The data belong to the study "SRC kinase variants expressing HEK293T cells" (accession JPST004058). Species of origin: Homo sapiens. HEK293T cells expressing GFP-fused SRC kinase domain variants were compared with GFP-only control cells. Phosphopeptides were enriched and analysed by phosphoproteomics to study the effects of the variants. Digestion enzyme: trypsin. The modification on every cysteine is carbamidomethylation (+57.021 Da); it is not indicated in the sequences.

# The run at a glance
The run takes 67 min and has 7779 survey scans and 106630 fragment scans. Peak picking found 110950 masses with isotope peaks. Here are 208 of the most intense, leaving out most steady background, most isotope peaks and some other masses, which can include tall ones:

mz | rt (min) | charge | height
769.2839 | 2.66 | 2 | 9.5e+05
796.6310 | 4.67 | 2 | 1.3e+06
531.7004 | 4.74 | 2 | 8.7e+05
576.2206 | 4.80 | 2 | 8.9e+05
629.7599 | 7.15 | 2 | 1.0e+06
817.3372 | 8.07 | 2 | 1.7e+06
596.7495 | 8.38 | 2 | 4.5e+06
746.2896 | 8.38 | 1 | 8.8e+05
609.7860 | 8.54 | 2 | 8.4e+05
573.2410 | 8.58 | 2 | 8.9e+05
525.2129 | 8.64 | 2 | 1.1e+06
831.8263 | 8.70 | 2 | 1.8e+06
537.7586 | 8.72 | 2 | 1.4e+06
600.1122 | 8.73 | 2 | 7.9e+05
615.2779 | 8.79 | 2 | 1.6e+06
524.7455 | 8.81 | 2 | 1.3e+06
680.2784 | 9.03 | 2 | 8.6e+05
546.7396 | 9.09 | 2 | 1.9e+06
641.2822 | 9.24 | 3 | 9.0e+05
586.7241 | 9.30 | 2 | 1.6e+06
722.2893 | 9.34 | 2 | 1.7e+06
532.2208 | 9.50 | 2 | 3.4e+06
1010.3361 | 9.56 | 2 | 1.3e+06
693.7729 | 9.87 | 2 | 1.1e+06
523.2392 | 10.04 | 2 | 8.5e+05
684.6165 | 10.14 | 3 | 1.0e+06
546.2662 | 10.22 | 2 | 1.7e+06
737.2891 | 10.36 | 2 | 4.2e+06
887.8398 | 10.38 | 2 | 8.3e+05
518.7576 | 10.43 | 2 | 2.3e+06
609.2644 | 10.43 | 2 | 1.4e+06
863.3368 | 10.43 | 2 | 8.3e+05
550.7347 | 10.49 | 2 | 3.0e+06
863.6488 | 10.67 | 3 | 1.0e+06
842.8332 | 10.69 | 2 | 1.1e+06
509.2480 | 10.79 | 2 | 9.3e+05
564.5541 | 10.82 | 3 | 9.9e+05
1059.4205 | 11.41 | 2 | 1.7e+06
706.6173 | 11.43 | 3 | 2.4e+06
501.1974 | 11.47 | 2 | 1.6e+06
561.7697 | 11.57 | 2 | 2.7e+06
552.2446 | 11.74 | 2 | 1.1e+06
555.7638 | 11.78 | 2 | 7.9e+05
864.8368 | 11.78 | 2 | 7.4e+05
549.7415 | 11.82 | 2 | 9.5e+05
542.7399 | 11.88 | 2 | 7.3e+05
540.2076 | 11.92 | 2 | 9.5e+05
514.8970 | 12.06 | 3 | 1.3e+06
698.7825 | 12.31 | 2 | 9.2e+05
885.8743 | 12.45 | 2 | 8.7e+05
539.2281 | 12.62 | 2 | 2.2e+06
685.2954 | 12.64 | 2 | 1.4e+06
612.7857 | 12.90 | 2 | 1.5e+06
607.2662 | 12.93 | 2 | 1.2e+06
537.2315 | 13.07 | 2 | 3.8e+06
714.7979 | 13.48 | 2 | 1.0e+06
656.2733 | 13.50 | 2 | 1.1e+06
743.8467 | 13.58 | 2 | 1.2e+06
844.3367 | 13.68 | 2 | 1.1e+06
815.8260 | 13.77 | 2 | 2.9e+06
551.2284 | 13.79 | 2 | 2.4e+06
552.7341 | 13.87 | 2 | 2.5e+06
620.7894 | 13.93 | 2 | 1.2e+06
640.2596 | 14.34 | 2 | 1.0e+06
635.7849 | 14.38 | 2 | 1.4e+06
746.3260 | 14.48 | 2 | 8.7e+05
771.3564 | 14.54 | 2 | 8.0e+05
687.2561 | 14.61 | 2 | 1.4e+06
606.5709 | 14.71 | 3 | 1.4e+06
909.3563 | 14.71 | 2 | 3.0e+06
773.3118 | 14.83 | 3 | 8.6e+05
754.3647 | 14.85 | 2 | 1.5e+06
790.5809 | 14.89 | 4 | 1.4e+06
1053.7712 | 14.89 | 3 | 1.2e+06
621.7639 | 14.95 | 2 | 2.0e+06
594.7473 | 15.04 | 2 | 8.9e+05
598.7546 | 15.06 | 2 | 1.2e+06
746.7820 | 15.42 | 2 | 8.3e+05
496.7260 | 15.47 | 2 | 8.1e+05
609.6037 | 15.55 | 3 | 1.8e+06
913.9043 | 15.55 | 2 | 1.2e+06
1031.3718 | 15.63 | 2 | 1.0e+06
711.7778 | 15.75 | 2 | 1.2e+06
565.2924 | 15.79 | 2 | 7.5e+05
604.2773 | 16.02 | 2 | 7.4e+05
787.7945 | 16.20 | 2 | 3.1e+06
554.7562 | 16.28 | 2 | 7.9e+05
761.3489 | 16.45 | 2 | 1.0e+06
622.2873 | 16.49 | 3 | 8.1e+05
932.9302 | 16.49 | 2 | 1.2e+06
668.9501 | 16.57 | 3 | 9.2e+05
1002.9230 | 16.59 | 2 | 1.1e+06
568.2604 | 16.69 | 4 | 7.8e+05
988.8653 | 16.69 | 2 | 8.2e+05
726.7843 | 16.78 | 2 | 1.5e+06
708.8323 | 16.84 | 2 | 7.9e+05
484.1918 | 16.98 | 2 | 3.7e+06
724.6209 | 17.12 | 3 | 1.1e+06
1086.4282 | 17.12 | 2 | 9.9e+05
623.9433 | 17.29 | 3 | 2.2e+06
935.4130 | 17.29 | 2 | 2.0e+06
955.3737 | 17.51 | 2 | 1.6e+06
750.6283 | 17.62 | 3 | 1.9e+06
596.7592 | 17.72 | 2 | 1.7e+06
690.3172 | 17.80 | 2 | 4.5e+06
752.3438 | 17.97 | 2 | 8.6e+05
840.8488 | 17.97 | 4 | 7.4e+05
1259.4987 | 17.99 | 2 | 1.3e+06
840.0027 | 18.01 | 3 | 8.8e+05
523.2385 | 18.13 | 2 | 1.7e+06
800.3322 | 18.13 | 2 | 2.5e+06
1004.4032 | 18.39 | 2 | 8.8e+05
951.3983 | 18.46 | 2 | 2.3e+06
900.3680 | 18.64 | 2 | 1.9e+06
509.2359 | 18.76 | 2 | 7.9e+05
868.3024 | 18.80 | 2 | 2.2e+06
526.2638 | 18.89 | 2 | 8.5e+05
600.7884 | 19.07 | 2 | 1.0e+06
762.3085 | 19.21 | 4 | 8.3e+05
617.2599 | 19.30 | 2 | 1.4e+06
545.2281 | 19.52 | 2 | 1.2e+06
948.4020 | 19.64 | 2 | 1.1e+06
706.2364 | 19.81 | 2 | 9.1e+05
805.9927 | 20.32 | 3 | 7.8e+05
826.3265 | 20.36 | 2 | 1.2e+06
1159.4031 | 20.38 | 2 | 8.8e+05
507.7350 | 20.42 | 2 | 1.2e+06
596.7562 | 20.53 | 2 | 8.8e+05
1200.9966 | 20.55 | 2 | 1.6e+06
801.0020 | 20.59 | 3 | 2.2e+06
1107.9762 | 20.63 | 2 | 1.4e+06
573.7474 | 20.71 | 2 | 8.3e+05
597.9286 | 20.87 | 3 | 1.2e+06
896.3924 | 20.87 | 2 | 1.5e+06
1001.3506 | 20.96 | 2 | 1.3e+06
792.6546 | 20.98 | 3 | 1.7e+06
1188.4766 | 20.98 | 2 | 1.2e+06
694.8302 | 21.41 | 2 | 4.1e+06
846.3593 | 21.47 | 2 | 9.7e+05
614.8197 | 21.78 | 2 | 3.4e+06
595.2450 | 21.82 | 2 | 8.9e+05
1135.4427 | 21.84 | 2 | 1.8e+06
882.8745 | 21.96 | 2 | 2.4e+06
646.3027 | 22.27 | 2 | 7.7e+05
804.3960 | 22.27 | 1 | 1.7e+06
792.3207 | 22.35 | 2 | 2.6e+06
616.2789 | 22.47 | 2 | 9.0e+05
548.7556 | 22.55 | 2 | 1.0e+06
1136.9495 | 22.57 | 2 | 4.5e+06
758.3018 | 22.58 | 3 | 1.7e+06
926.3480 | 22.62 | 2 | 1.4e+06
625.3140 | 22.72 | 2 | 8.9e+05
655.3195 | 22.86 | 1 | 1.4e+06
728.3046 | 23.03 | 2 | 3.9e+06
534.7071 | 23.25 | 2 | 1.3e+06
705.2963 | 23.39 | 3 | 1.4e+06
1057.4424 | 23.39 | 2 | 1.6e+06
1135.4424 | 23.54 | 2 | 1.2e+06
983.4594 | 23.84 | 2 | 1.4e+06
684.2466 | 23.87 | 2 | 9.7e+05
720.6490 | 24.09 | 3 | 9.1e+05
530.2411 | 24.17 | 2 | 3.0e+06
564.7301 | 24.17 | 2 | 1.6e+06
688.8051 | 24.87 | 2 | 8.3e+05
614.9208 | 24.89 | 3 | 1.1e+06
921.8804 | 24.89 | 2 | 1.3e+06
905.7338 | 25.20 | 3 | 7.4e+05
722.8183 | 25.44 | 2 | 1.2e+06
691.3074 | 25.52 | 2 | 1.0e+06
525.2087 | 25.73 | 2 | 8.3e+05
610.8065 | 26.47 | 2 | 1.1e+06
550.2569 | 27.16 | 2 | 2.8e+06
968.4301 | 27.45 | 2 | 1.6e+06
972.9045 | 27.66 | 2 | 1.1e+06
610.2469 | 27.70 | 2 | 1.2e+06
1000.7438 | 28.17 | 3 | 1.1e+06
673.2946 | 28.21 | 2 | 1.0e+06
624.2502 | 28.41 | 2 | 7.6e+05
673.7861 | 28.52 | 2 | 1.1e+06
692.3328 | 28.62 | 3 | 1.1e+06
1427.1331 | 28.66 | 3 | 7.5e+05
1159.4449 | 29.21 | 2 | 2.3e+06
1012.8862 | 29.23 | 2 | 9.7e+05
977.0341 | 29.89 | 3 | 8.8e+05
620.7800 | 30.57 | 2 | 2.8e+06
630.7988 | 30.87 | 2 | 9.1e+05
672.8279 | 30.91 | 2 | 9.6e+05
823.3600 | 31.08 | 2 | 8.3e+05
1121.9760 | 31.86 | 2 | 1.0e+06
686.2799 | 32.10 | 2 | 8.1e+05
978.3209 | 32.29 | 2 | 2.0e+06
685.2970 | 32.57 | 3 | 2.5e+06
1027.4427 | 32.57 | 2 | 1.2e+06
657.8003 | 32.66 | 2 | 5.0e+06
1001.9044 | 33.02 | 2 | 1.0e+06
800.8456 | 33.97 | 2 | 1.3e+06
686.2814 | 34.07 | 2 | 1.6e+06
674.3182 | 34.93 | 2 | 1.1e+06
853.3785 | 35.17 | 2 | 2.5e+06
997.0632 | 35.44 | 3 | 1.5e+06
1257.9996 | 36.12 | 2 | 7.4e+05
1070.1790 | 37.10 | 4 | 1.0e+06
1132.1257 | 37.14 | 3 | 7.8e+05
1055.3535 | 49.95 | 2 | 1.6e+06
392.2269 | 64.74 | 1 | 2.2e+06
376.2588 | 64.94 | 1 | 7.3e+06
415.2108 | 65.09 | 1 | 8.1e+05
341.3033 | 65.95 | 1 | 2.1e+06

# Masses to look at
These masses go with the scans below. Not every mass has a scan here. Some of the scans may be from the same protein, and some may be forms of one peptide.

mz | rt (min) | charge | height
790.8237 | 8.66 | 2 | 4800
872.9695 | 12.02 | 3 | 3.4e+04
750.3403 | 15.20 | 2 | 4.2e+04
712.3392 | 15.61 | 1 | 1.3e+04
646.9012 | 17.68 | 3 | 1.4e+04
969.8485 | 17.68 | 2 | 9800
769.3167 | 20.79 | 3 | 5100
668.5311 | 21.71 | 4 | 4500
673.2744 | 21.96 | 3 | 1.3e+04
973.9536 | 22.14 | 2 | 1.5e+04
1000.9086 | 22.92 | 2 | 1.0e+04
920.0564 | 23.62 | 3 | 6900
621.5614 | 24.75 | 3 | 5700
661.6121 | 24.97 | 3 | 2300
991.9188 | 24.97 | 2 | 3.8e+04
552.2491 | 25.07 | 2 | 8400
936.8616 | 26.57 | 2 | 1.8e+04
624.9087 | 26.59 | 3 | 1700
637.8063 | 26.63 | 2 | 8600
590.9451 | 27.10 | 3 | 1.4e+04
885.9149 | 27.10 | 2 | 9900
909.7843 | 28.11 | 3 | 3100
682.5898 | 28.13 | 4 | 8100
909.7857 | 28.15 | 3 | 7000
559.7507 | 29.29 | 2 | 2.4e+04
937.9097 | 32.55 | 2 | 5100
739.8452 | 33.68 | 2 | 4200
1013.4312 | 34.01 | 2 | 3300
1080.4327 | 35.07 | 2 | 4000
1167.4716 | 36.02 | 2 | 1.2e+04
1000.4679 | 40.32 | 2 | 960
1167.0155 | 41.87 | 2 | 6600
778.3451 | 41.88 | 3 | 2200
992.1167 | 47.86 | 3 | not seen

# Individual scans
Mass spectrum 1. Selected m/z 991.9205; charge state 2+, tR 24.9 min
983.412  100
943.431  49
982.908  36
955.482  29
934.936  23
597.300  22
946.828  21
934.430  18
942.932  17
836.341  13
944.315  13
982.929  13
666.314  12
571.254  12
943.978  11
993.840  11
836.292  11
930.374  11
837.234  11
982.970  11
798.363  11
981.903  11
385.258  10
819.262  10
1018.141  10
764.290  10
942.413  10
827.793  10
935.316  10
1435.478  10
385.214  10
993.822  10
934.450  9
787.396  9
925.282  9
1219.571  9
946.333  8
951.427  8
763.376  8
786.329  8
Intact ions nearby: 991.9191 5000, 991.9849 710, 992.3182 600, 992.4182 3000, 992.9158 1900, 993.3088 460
Matched peaks: 787.396 = y7 | 955.482 = y9 | 385.214 = b3 | 597.300 = b5 | 764.290 = b6 | 666.314 = b6-H3PO4 | 763.376 = b7-H3PO4 | 930.374 = b8-H3PO4 | 942.932 = precursor-H3PO4^2 | 982.908 = precursor-H2O^2 | 983.412 = precursor-NH3^2
Plausible peptides:
  ERVPDS(+79.97)PS(+79.97)PAPSLEEGR (fairly high)

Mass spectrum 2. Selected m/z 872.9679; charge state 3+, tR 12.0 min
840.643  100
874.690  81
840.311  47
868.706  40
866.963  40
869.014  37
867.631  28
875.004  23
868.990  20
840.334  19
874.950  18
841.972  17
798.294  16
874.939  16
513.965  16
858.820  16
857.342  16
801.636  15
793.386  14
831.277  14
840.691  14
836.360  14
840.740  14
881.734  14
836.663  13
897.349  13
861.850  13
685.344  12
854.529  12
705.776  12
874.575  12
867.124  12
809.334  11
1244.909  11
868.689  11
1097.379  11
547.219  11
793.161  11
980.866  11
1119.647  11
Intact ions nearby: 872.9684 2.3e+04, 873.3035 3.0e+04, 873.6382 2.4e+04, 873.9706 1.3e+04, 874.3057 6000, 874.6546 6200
Matched peaks: 858.820 = y13^2 | 980.866 = y15^2 | 1244.909 = y19^2 | 840.311 = precursor-H3PO4^3 | 866.963 = precursor-H2O^3 | 840.643 = precursor-H3PO4^3+i
Plausible peptides:
  KMS(+79.97)DDEDDDEEEY(+79.97)GKEEHEK (low)

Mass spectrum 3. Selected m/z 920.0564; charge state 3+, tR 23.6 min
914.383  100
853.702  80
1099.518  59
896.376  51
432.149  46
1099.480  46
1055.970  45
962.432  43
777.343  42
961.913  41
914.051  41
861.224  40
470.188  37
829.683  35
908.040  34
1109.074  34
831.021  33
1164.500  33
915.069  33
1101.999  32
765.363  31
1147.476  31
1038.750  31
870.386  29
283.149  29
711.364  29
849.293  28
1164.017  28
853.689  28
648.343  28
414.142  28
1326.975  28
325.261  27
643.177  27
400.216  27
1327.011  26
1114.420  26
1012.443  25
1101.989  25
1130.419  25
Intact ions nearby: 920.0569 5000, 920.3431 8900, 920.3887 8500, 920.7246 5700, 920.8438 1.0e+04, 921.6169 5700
Matched peaks: 961.913 = y16^2 | 1012.443 = y17^2 | 1055.970 = y18^2 | 1099.480 = y19^2 | 1164.017 = y20^2 | 829.683 = y21^3 | 432.149 = b4 | 414.142 = b4-H2O | 914.051 = precursor-H2O^3 | 914.383 = precursor-NH3^3
Plausible peptides:
  EAACESSTPSWASDHNY(+79.97)NAVKPEK (low)

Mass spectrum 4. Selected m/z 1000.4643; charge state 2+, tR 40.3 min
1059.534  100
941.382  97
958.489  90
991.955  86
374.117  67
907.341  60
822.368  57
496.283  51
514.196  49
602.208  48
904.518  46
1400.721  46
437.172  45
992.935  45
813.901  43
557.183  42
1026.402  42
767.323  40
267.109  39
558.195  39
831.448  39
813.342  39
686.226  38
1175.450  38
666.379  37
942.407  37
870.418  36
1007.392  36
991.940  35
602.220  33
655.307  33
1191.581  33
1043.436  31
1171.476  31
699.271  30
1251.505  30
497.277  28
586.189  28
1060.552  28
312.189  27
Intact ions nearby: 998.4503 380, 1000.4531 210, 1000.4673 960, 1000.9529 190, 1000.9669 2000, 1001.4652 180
Matched peaks: 496.283 = y4 | 666.379 = y6 | 958.489 = y8 | 1059.534 = y9 | 813.901 = y14^2 | 374.117 = b3 | 602.208 = b5 | 699.271 = b6 | 941.382 = b8 | 1171.476 = b10 | 991.940 = precursor-NH3^2
Plausible peptides:
  DEENNPLETEYGLSVYK (high)

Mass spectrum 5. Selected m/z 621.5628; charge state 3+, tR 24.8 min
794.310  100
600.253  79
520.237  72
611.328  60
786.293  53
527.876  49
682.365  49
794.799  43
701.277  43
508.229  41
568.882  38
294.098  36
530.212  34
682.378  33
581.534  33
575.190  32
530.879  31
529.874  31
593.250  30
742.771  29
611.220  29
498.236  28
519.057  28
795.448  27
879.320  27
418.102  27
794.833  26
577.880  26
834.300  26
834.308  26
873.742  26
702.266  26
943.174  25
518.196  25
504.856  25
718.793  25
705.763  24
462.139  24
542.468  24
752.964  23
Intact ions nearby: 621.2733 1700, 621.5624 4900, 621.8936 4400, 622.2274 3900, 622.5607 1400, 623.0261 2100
Matched peaks: 611.328 = y5 | 682.365 = y6 | 795.448 = y7 | 794.310 = y12^2 | 529.874 = y12^3 | 530.212 = y12^3+i
Plausible peptides:
  DCCNDCY(+79.97)LALEHGR (fairly high)

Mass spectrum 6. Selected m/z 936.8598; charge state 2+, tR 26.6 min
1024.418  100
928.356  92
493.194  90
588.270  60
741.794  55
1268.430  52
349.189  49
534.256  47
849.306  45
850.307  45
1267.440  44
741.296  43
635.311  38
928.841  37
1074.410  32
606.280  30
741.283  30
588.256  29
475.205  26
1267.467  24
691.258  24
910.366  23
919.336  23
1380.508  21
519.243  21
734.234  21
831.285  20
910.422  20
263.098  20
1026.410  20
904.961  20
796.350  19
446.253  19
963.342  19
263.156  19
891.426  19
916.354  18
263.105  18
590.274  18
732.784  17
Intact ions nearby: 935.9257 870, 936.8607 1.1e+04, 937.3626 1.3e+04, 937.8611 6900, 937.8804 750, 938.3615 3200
Matched peaks: 349.189 = y3 | 534.256 = y5 | 635.311 = y6 | 910.366 = y8 | 1024.418 = y9 | 1267.440 = y10 | 1380.508 = y11 | 741.296 = y12^2 | 263.105 = b2 | 493.194 = b4 | 606.280 = b5 | 849.306 = b6 | 963.342 = b7 | 732.784 = y12-NH3^2 | 588.270 = b5-H2O | 831.285 = b6-H2O | 928.356 = precursor-NH3^2 | 741.794 = y12^2+i | 850.307 = b6+i
Plausible peptides:
  DFETLY(+79.97)NDCTNASSR (high)

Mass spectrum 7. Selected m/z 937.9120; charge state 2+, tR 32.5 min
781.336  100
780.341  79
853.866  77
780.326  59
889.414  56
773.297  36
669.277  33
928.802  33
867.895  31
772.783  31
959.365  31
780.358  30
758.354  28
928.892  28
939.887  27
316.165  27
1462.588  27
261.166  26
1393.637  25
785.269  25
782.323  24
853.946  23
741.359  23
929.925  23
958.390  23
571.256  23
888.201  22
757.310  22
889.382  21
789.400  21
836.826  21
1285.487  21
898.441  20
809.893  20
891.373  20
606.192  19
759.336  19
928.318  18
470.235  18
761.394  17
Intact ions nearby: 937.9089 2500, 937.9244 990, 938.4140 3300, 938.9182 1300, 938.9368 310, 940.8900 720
Matched peaks: 669.277 = y5 | 1462.588 = y13 | 780.326 = y14^2 | 853.866 = y15^2 | 889.382 = y16^2 | 316.165 = b3 | 470.235 = b5 | 789.400 = b8 | 761.394 = a8 | 928.892 = precursor-H2O^2
Plausible peptides:
  PAFPGYGVQDSSPY(+79.97)PGR (low)
  PAFPGYGVQDSS(+79.97)PYPGR (very low)
  PAFPGYGVQDS(+79.97)SPYPGR (very low)

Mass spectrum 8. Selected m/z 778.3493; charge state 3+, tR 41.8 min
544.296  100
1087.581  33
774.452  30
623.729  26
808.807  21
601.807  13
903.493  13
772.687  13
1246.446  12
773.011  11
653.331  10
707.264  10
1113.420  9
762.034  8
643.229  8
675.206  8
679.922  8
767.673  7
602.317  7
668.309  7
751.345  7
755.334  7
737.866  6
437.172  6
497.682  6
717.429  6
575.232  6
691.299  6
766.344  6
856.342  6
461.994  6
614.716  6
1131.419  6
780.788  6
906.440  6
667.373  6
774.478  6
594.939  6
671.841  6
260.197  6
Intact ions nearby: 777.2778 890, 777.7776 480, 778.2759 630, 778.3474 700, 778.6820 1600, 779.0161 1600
Matched peaks: 260.197 = y2 | 717.429 = y6 | 774.452 = y7 | 903.493 = y8 | 1087.581 = y10 | 544.296 = y10^2 | 601.807 = y11^2 | 1131.419 = b9 | 1246.446 = b10 | 623.729 = b10^2 | 808.807 = b14^2 | 1113.420 = b9-H2O | 614.716 = b10-H2O^2 | 707.264 = b12-NH3^2 | 856.342 = b15-H2O^2
Plausible peptides:
  EKPSY(+79.97)DTETDPSEGLMNVLK (fairly high)

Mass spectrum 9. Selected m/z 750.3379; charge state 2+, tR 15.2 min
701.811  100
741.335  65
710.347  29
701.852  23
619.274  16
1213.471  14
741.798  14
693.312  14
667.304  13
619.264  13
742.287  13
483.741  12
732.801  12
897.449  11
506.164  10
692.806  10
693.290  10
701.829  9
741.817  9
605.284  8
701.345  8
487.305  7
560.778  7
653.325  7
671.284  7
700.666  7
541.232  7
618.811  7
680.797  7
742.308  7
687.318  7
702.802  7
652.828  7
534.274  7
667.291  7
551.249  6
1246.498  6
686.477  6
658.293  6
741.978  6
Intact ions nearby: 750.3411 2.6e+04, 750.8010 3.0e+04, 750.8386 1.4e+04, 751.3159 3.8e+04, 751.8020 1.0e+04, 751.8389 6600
Matched peaks: nothing assigned
Plausible peptides: no confident match

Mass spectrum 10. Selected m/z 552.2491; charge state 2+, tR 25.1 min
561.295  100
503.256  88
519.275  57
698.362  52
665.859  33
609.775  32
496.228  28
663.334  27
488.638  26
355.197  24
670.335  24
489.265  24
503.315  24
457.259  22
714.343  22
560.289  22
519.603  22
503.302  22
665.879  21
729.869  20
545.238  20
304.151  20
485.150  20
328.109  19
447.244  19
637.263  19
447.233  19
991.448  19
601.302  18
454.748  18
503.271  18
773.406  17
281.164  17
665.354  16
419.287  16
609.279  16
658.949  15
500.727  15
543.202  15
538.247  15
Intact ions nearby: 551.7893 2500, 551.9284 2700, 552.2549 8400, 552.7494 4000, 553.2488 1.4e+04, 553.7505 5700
Matched peaks: nothing assigned
Plausible peptides: none found

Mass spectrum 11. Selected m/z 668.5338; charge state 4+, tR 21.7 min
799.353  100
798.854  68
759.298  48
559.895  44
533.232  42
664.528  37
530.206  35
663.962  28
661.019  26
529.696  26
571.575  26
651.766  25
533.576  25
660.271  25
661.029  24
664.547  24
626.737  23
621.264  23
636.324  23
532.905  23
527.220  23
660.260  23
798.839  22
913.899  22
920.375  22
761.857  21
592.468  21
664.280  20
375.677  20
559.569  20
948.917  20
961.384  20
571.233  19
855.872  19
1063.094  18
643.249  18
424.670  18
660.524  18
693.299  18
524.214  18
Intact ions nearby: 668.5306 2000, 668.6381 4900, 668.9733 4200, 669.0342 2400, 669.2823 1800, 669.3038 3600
Matched peaks: 571.233 = y8^2 | 693.299 = y10^2 | 798.854 = y12^2 | 532.905 = y12^3 | 855.872 = y13^2 | 961.384 = b8 | 529.696 = b9-NH3^2 | 664.280 = precursor-NH3^4 | 664.528 = precursor-NH3^4+i | 799.353 = y12^2+i
Plausible peptides:
  YRTTSS(+79.97)ANNPNLMYQDECDRR (very low)
  YRTTS(+79.97)SANNPNLMYQDECDRR (very low)
  Y(+79.97)RTTSSANNPNLMYQDECDRR (very low)
  YRTT(+79.97)SSANNPNLMYQDECDRR (very low)

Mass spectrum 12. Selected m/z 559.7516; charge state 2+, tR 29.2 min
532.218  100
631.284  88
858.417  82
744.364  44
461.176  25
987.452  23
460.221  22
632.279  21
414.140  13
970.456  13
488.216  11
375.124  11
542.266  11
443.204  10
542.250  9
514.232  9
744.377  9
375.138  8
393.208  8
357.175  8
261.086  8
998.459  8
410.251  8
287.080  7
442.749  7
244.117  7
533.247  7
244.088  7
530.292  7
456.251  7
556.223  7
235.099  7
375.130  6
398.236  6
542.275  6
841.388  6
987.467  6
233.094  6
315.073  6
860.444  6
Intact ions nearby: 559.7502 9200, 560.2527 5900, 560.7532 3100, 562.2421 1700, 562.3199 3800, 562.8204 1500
Matched peaks: 461.176 = y3 | 532.218 = y4 | 631.284 = y5 | 744.364 = y6 | 858.417 = y7 | 987.452 = y8 | 261.086 = b2 | 375.130 = b3 | 488.216 = b4 | 841.388 = y7-NH3 | 233.094 = a2 | 460.221 = a4 | 287.080 = AY(+79.97)-CO internal | 315.073 = AY(+79.97) internal | 357.175 = ENL internal | 398.236 = NLVA internal | 414.140 = VAY(+79.97) internal
Plausible peptides:
  MENLVAY(+79.97)AK (high)

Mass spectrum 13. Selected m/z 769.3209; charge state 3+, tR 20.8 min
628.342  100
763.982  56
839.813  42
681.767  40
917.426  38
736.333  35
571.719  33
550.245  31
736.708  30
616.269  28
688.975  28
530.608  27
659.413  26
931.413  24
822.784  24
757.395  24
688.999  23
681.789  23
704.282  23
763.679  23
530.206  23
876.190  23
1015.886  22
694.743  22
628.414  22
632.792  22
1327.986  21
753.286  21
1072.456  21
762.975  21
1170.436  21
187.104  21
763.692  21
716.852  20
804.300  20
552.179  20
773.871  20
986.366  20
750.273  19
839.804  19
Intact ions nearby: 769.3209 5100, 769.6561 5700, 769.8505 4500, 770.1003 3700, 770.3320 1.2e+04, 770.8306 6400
Matched peaks: 628.342 = y6 | 632.792 = y11^2 | 1170.436 = b9 | 839.813 = b13^2
Plausible peptides:
  YQHY(+79.97)GQQGQGYCQPDAAVR (low)
  YQHYGQQGQGY(+79.97)CQPDAAVR (very low)

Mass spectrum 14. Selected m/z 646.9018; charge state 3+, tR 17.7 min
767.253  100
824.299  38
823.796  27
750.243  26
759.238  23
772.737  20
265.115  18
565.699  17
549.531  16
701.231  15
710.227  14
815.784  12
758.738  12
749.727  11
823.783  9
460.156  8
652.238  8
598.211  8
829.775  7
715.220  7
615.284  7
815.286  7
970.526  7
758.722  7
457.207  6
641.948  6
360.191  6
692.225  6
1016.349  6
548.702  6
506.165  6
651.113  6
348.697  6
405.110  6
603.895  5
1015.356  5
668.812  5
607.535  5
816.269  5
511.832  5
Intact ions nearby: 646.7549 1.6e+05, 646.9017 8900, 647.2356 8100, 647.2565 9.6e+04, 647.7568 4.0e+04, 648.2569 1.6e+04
Matched peaks: 1015.356 = y7 | 565.699 = y8^2 | 710.227 = y10^2 | 767.253 = y11^2 | 823.796 = y12^2 | 549.531 = y12^3 | 701.231 = y10-H2O^2 | 758.738 = y11-NH3^2 | 815.286 = y12-NH3^2 | 405.110 = ECD internal | 815.784 = y12-NH3^2+i | 824.299 = y12^2+i
Plausible peptides:
  EYINECDSDY(+79.97)HEER (fairly high)

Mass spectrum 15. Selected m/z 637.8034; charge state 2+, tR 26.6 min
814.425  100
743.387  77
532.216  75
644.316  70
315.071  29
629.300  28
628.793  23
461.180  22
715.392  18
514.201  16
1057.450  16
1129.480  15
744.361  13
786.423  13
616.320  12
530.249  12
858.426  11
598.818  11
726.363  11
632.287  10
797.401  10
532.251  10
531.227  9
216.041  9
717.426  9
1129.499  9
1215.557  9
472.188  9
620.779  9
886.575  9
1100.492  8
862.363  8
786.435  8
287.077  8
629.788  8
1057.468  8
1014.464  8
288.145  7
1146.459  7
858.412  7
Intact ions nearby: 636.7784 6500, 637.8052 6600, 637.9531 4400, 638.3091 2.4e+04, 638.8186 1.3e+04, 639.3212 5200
Relative to scan 12, this peptide measures about 156.10 Da heavier. Recurring here: scan 12's y3, y4, y6 and y7. Shifted by that mass: that scan's b3 to 531.227 (b4 here), b4 to 644.316 (b5 here).
Matched peaks: 461.180 = y3 | 532.216 = y4 | 744.361 = y6 | 858.412 = y7 | 288.145 = b2 | 531.227 = b4 | 644.316 = b5 | 743.387 = b6 | 814.425 = b7 | 1057.450 = b8 | 1100.492 = y9-H2O | 514.201 = b4-NH3 | 726.363 = b6-NH3 | 797.401 = b7-NH3 | 616.320 = a5 | 715.392 = a6 | 786.423 = a7 | 628.793 = precursor-H2O^2 | 287.077 = AY(+79.97)-CO internal | 315.071 = AY(+79.97) internal | 216.041 = immonium Y(ph) | 629.300 = precursor-H2O^2+i
Plausible peptides:
  RMENLVAY(+79.97)AK (high)

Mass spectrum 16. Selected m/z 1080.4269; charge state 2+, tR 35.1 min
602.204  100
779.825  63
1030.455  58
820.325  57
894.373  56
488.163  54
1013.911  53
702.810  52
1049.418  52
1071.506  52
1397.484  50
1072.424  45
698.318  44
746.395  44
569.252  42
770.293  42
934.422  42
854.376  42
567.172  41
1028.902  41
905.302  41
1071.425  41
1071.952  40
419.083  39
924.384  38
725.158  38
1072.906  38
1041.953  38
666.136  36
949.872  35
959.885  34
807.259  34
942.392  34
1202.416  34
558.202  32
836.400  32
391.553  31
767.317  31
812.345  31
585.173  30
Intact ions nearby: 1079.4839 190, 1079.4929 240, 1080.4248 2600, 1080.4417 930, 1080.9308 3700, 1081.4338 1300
Matched peaks: 779.825 = y12^2 | 488.163 = b4 | 602.204 = b5 | 812.345 = b7 | 949.872 = y15-NH3^2 | 1013.911 = y16-H2O^2 | 585.173 = b5-NH3 | 1397.484 = b11-NH3 | 1071.425 = precursor-H2O^2
Plausible peptides:
  DEENNPLET(+79.97)EYGLS(+79.97)VYK (low)
  DEENNPLET(+79.97)EY(+79.97)GLSVYK (very low)

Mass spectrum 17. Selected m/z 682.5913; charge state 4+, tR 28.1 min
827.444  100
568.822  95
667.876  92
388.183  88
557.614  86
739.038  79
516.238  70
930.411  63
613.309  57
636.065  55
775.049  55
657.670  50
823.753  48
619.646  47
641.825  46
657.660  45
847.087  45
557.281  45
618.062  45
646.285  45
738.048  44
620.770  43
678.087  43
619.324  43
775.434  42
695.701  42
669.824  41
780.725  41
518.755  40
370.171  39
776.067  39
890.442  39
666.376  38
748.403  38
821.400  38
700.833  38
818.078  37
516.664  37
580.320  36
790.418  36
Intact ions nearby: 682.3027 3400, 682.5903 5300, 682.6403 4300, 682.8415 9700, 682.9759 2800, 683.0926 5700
Matched peaks: 827.444 = y8 | 568.822 = y11^2 | 667.876 = y13^2 | 557.281 = y16^3 | 738.048 = y21^3 | 780.725 = y22^3 | 847.087 = y24^3 | 388.183 = b4 | 516.238 = b5 | 930.411 = b9 | 370.171 = b4-H2O | 678.087 = precursor-H2O^4 | 557.614 = y16^3+i
Plausible peptides:
  STAQQELDGKPAS(+79.97)PTPVIVASHTANK (fairly high)

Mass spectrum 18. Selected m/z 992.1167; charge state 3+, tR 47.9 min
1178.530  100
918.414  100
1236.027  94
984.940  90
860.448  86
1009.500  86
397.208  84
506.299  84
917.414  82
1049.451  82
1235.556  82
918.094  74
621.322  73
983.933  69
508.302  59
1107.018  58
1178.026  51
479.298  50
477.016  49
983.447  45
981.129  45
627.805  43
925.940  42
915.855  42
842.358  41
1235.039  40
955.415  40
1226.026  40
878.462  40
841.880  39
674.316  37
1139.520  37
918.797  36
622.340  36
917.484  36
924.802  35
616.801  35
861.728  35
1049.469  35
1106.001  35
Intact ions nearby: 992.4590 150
Matched peaks: 841.880 = y15^2 | 983.447 = y18^2 | 1235.039 = y23^2 | 917.414 = y26^3 | 506.299 = b5 | 621.322 = b6 | 878.462 = b9 | 1009.500 = b10 | 616.801 = y11-H3PO4^2 | 1226.026 = y23-H2O^2 | 860.448 = b9-H2O | 397.208 = PALD internal
Plausible peptides:
  (-17.03)-QLPALDGSLMGPESPPAQEEEAPVS(+79.97)PHK (low)
  (-17.03)-QLPALDGSLMGPES(+79.97)PPAQEEEAPVSPHK (very low)

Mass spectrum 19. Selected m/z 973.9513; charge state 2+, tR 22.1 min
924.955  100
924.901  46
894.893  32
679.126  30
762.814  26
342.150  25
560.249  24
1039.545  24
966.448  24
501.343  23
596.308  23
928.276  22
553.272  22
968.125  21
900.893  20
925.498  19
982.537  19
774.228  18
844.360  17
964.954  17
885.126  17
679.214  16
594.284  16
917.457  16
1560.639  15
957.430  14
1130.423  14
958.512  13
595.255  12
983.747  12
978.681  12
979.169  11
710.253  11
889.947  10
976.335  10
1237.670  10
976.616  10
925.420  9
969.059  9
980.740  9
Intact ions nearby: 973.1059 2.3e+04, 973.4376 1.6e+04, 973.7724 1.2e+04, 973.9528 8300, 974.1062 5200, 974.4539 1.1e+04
Matched peaks: 501.343 = y4 | 982.537 = y9 | 1039.545 = y10 | 1237.670 = y12 | 710.253 = b7 | 844.360 = b17^2 | 900.893 = b18^2 | 924.955 = precursor-H3PO4^2 | 964.954 = precursor-H2O^2
Plausible peptides:
  AAQGSQS(+79.97)PTGHEGGTIQLK (medium)
  AAQGS(+79.97)QSPTGHEGGTIQLK (very low)

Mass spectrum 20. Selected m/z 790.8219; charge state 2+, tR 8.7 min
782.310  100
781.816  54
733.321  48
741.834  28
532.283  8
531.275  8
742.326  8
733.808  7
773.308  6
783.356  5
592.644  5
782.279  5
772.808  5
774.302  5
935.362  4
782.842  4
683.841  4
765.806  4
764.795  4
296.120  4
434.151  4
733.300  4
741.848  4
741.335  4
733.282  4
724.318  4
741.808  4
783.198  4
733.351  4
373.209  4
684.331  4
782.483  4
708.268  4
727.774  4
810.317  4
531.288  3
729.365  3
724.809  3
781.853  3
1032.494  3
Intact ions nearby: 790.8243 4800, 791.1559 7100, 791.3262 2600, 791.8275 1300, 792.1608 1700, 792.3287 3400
Matched peaks: 531.275 = y5 | 434.151 = b3-H2O | 708.268 = b6-NH3 | 741.834 = precursor-H3PO4^2 | 781.816 = precursor-H2O^2 | 782.310 = precursor-NH3^2
Plausible peptides:
  QRS(+79.97)ATTTGS(+79.97)PGTEK (very low)
  QRSAT(+79.97)TTGS(+79.97)PGTEK (very low)
  QRSATT(+79.97)TGS(+79.97)PGTEK (very low)

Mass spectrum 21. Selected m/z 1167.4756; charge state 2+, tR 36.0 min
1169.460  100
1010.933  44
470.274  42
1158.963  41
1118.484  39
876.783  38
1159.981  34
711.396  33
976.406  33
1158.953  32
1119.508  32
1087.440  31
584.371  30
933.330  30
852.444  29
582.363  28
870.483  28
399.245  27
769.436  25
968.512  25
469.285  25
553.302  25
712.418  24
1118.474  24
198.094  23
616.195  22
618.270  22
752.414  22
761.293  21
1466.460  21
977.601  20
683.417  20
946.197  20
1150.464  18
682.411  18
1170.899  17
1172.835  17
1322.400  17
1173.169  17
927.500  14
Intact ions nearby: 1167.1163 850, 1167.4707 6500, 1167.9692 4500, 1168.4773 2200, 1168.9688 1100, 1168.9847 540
Matched peaks: 876.783 = y16^2 | 933.330 = y17^2 | 469.285 = b5 | 582.363 = b6 | 711.396 = b7 | 976.406 = y19-H3PO4^2 | 852.444 = b9-NH3 | 1118.484 = precursor-H3PO4^2 | 1158.953 = precursor-NH3^2
Plausible peptides:
  NGILAIEGTGSDVDDDM(+15.99)S(+79.97)GDEK (low)

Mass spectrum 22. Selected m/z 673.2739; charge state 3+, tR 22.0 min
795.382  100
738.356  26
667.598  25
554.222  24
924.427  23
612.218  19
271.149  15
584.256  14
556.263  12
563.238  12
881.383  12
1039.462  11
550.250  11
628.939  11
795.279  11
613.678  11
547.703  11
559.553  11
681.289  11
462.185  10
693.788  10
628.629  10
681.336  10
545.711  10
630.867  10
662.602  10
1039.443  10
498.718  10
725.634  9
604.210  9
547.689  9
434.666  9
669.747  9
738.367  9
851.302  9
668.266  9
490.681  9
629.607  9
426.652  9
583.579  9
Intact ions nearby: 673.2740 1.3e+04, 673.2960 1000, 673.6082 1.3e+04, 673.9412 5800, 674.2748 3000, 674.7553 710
Matched peaks: 681.336 = y6 | 738.356 = y7 | 795.382 = y8 | 924.427 = y9 | 1039.443 = y10 | 584.256 = y11^2 | 851.302 = b9 | 547.703 = b11^2 | 612.218 = b12^2 | 681.289 = y14-NH3^2 | 881.383 = b10-H3PO4 | 563.238 = b12-H3PO4^2 | 693.788 = b15-H3PO4^2 | 667.598 = precursor-NH3^3 | 271.149 = GGR internal
Plausible peptides:
  DGGRSS(+79.97)PGGQDEGGFMAQGK (medium)
  DGGRS(+79.97)SPGGQDEGGFMAQGK (very low)

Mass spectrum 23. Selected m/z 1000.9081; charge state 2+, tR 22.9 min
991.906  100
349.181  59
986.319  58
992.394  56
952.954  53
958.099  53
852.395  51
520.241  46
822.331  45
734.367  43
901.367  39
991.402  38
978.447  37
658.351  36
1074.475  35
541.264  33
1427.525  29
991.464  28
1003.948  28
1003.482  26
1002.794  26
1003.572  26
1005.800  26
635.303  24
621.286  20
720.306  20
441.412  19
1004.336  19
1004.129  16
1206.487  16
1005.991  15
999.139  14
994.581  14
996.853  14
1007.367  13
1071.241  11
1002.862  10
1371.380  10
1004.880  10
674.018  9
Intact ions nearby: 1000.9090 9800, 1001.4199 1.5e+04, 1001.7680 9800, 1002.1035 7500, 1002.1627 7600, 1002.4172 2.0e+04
Relative to scan 6, this peptide measures about 128.10 Da heavier. Shared peaks include that scan's y3 and y6. Moved by the same mass: that scan's b4 to 621.286 (b5 here), b5 to 734.367 (b6 here).
Matched peaks: 349.181 = y3 | 635.303 = y6 | 520.241 = b4 | 621.286 = b5 | 734.367 = b6 | 1206.487 = b9 | 1007.367 = y9-NH3 | 991.906 = precursor-H2O^2 | 992.394 = precursor-NH3^2
Plausible peptides:
  KDFETLY(+79.97)NDCTNASSR (medium)

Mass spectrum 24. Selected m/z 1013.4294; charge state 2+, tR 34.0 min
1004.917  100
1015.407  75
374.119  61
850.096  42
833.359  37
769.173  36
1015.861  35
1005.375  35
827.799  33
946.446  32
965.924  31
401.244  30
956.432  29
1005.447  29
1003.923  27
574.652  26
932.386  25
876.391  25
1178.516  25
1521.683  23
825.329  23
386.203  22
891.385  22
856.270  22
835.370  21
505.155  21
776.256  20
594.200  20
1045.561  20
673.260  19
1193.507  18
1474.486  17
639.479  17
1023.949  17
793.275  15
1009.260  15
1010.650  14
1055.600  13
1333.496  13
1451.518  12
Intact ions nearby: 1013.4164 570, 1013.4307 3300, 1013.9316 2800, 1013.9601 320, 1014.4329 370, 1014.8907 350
Matched peaks: 833.359 = y6 | 946.446 = y7 | 1521.683 = y13 | 891.385 = y15^2 | 374.119 = b3 | 505.155 = b4 | 793.275 = b7 | 1193.507 = b11 | 1004.917 = precursor-NH3^2
Plausible peptides:
  DEEMSNSTSVIY(+79.97)SNLTR (low)
  DEEMSNSTSVIYS(+79.97)NLTR (very low)
  DEEMSNSTSVIYSNLT(+79.97)R (very low)

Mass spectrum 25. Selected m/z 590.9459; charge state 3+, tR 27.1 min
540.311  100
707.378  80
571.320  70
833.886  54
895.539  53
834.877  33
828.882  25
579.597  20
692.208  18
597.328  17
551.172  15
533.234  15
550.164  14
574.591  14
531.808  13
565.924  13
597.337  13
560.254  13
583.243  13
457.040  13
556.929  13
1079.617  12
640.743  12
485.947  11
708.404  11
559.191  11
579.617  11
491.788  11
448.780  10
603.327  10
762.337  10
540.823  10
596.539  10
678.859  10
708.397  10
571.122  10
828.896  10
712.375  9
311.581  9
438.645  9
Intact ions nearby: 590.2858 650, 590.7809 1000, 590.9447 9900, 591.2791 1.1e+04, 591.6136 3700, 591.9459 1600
Matched peaks: 571.320 = y5 | 895.539 = y8 | 491.788 = y9^2 | 1079.617 = y10 | 540.311 = y10^2 | 597.337 = y11^2 | 678.859 = y12^2 | 707.378 = y13^2 | 828.896 = y14^2 | 692.208 = b5 | 531.808 = y10-NH3^2
Plausible peptides:
  NY(+79.97)GYNPSPVKPEGLR (high)

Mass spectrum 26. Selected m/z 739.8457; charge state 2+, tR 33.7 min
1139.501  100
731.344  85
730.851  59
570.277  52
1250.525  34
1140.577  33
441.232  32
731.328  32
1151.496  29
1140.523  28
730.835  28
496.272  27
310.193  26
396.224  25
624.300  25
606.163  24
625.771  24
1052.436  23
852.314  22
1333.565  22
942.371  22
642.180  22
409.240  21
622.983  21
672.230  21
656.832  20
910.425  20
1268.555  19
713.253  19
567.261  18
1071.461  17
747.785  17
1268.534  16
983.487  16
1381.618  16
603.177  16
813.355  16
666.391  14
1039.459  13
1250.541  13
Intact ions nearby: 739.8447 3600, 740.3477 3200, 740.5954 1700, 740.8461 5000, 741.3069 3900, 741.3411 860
Matched peaks: 409.240 = y3 | 496.272 = y4 | 666.391 = y6 | 1139.501 = y9 | 1268.555 = y10 | 1381.618 = y11 | 441.232 = b4 | 570.277 = b5 | 1250.541 = y10-H2O | 625.771 = y10-H2O^2 | 852.314 = b7-H2O | 1052.436 = b9-H2O | 1151.496 = b10-H2O | 730.835 = precursor-H2O^2 | 731.328 = precursor-NH3^2
Plausible peptides:
  PLETEY(+79.97)GLSVYK (high)

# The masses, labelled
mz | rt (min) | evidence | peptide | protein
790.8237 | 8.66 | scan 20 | QRS(+79.97)ATTTGS(+79.97)PGTEK (only a guess) | RALGAPA1, if the peptide is right
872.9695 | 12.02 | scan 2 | KMS(+79.97)DDEDDDEEEY(+79.97)GKEEHEK (uncertain) | SUPT6H, if the peptide is right
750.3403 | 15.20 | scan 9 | not assigned | -
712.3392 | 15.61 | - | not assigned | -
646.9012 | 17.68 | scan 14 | EYINECDSDY(+79.97)HEER | USP9X
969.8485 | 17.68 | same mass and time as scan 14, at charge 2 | EYINECDSDY(+79.97)HEER | USP9X
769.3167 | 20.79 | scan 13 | YQHY(+79.97)GQQGQGYCQPDAAVR (only a guess) | RAI1, if the peptide is right
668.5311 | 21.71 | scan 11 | YRTTSS(+79.97)ANNPNLMYQDECDRR (only a guess) | DDX17, if the peptide is right
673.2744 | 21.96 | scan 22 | DGGRSS(+79.97)PGGQDEGGFMAQGK (site uncertain) | PXN
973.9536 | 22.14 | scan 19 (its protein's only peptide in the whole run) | AAQGSQS(+79.97)PTGHEGGTIQLK (site uncertain) | TRO (rests on one peptide)
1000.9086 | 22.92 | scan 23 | KDFETLY(+79.97)NDCTNASSR (uncertain) | DACH1, if the peptide is right
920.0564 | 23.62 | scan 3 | EAACESSTPSWASDHNY(+79.97)NAVKPEK (uncertain) | DIDO1, if the peptide is right
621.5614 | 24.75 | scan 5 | DCCNDCY(+79.97)LALEHGR | MED13
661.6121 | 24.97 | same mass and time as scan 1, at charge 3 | ERVPDS(+79.97)PS(+79.97)PAPSLEEGR | DACH1
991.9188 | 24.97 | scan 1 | ERVPDS(+79.97)PS(+79.97)PAPSLEEGR | DACH1
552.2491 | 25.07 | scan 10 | not assigned | -
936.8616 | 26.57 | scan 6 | DFETLY(+79.97)NDCTNASSR | DACH1
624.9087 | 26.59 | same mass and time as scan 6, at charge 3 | DFETLY(+79.97)NDCTNASSR | DACH1
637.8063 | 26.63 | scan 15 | RMENLVAY(+79.97)AK | CREBBP
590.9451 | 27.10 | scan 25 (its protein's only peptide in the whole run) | NY(+79.97)GYNPSPVKPEGLR | SETDB1 (rests on one peptide)
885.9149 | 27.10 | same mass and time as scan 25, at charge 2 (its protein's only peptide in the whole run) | NY(+79.97)GYNPSPVKPEGLR | SETDB1 (rests on one peptide)
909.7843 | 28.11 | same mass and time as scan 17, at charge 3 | STAQQELDGKPAS(+79.97)PTPVIVASHTANK | COPB2
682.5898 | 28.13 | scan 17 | STAQQELDGKPAS(+79.97)PTPVIVASHTANK | COPB2
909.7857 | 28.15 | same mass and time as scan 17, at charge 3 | STAQQELDGKPAS(+79.97)PTPVIVASHTANK | COPB2
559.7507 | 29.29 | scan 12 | MENLVAY(+79.97)AK | CREBBP
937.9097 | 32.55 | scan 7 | PAFPGYGVQDSSPY(+79.97)PGR (only a guess) | RAI1, if the peptide is right
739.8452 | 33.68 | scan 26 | PLETEY(+79.97)GLSVYK | MCM3
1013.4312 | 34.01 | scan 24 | DEEMSNSTSVIY(+79.97)SNLTR (site uncertain) | SETX
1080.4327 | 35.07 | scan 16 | DEENNPLET(+79.97)EYGLS(+79.97)VYK (only a guess) | MCM3, if the peptide is right
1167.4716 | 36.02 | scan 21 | NGILAIEGTGSDVDDDM(+15.99)S(+79.97)GDEK (uncertain) | USP9X, if the peptide is right
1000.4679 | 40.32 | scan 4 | DEENNPLETEYGLSVYK | MCM3
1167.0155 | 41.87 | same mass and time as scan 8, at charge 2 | EKPSY(+79.97)DTETDPSEGLMNVLK | CACYBP
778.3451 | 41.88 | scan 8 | EKPSY(+79.97)DTETDPSEGLMNVLK | CACYBP
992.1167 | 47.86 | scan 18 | (-17.03)-QLPALDGSLMGPESPPAQEEEAPVS(+79.97)PHK (uncertain) | KRI1, if the peptide is right

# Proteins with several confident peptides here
- Scans 1 and 6: 2 peptides of Dachshund homolog 1 (DACH1, Q9UI36). These scans cover residues 271-285 and 486-502 of its 758 residues. Scan 23 may belong here too.
- Scans 4 and 26: 2 peptides of DNA replication licensing factor MCM3 (MCM3, P25205). These scans cover residues 178-194 of its 808 residues. Scan 16 may belong here too.
- Scans 12 and 15: 2 peptides of CREB-binding protein (CREBBP, Q92793). These scans cover residues 625-634 of its 2442 residues.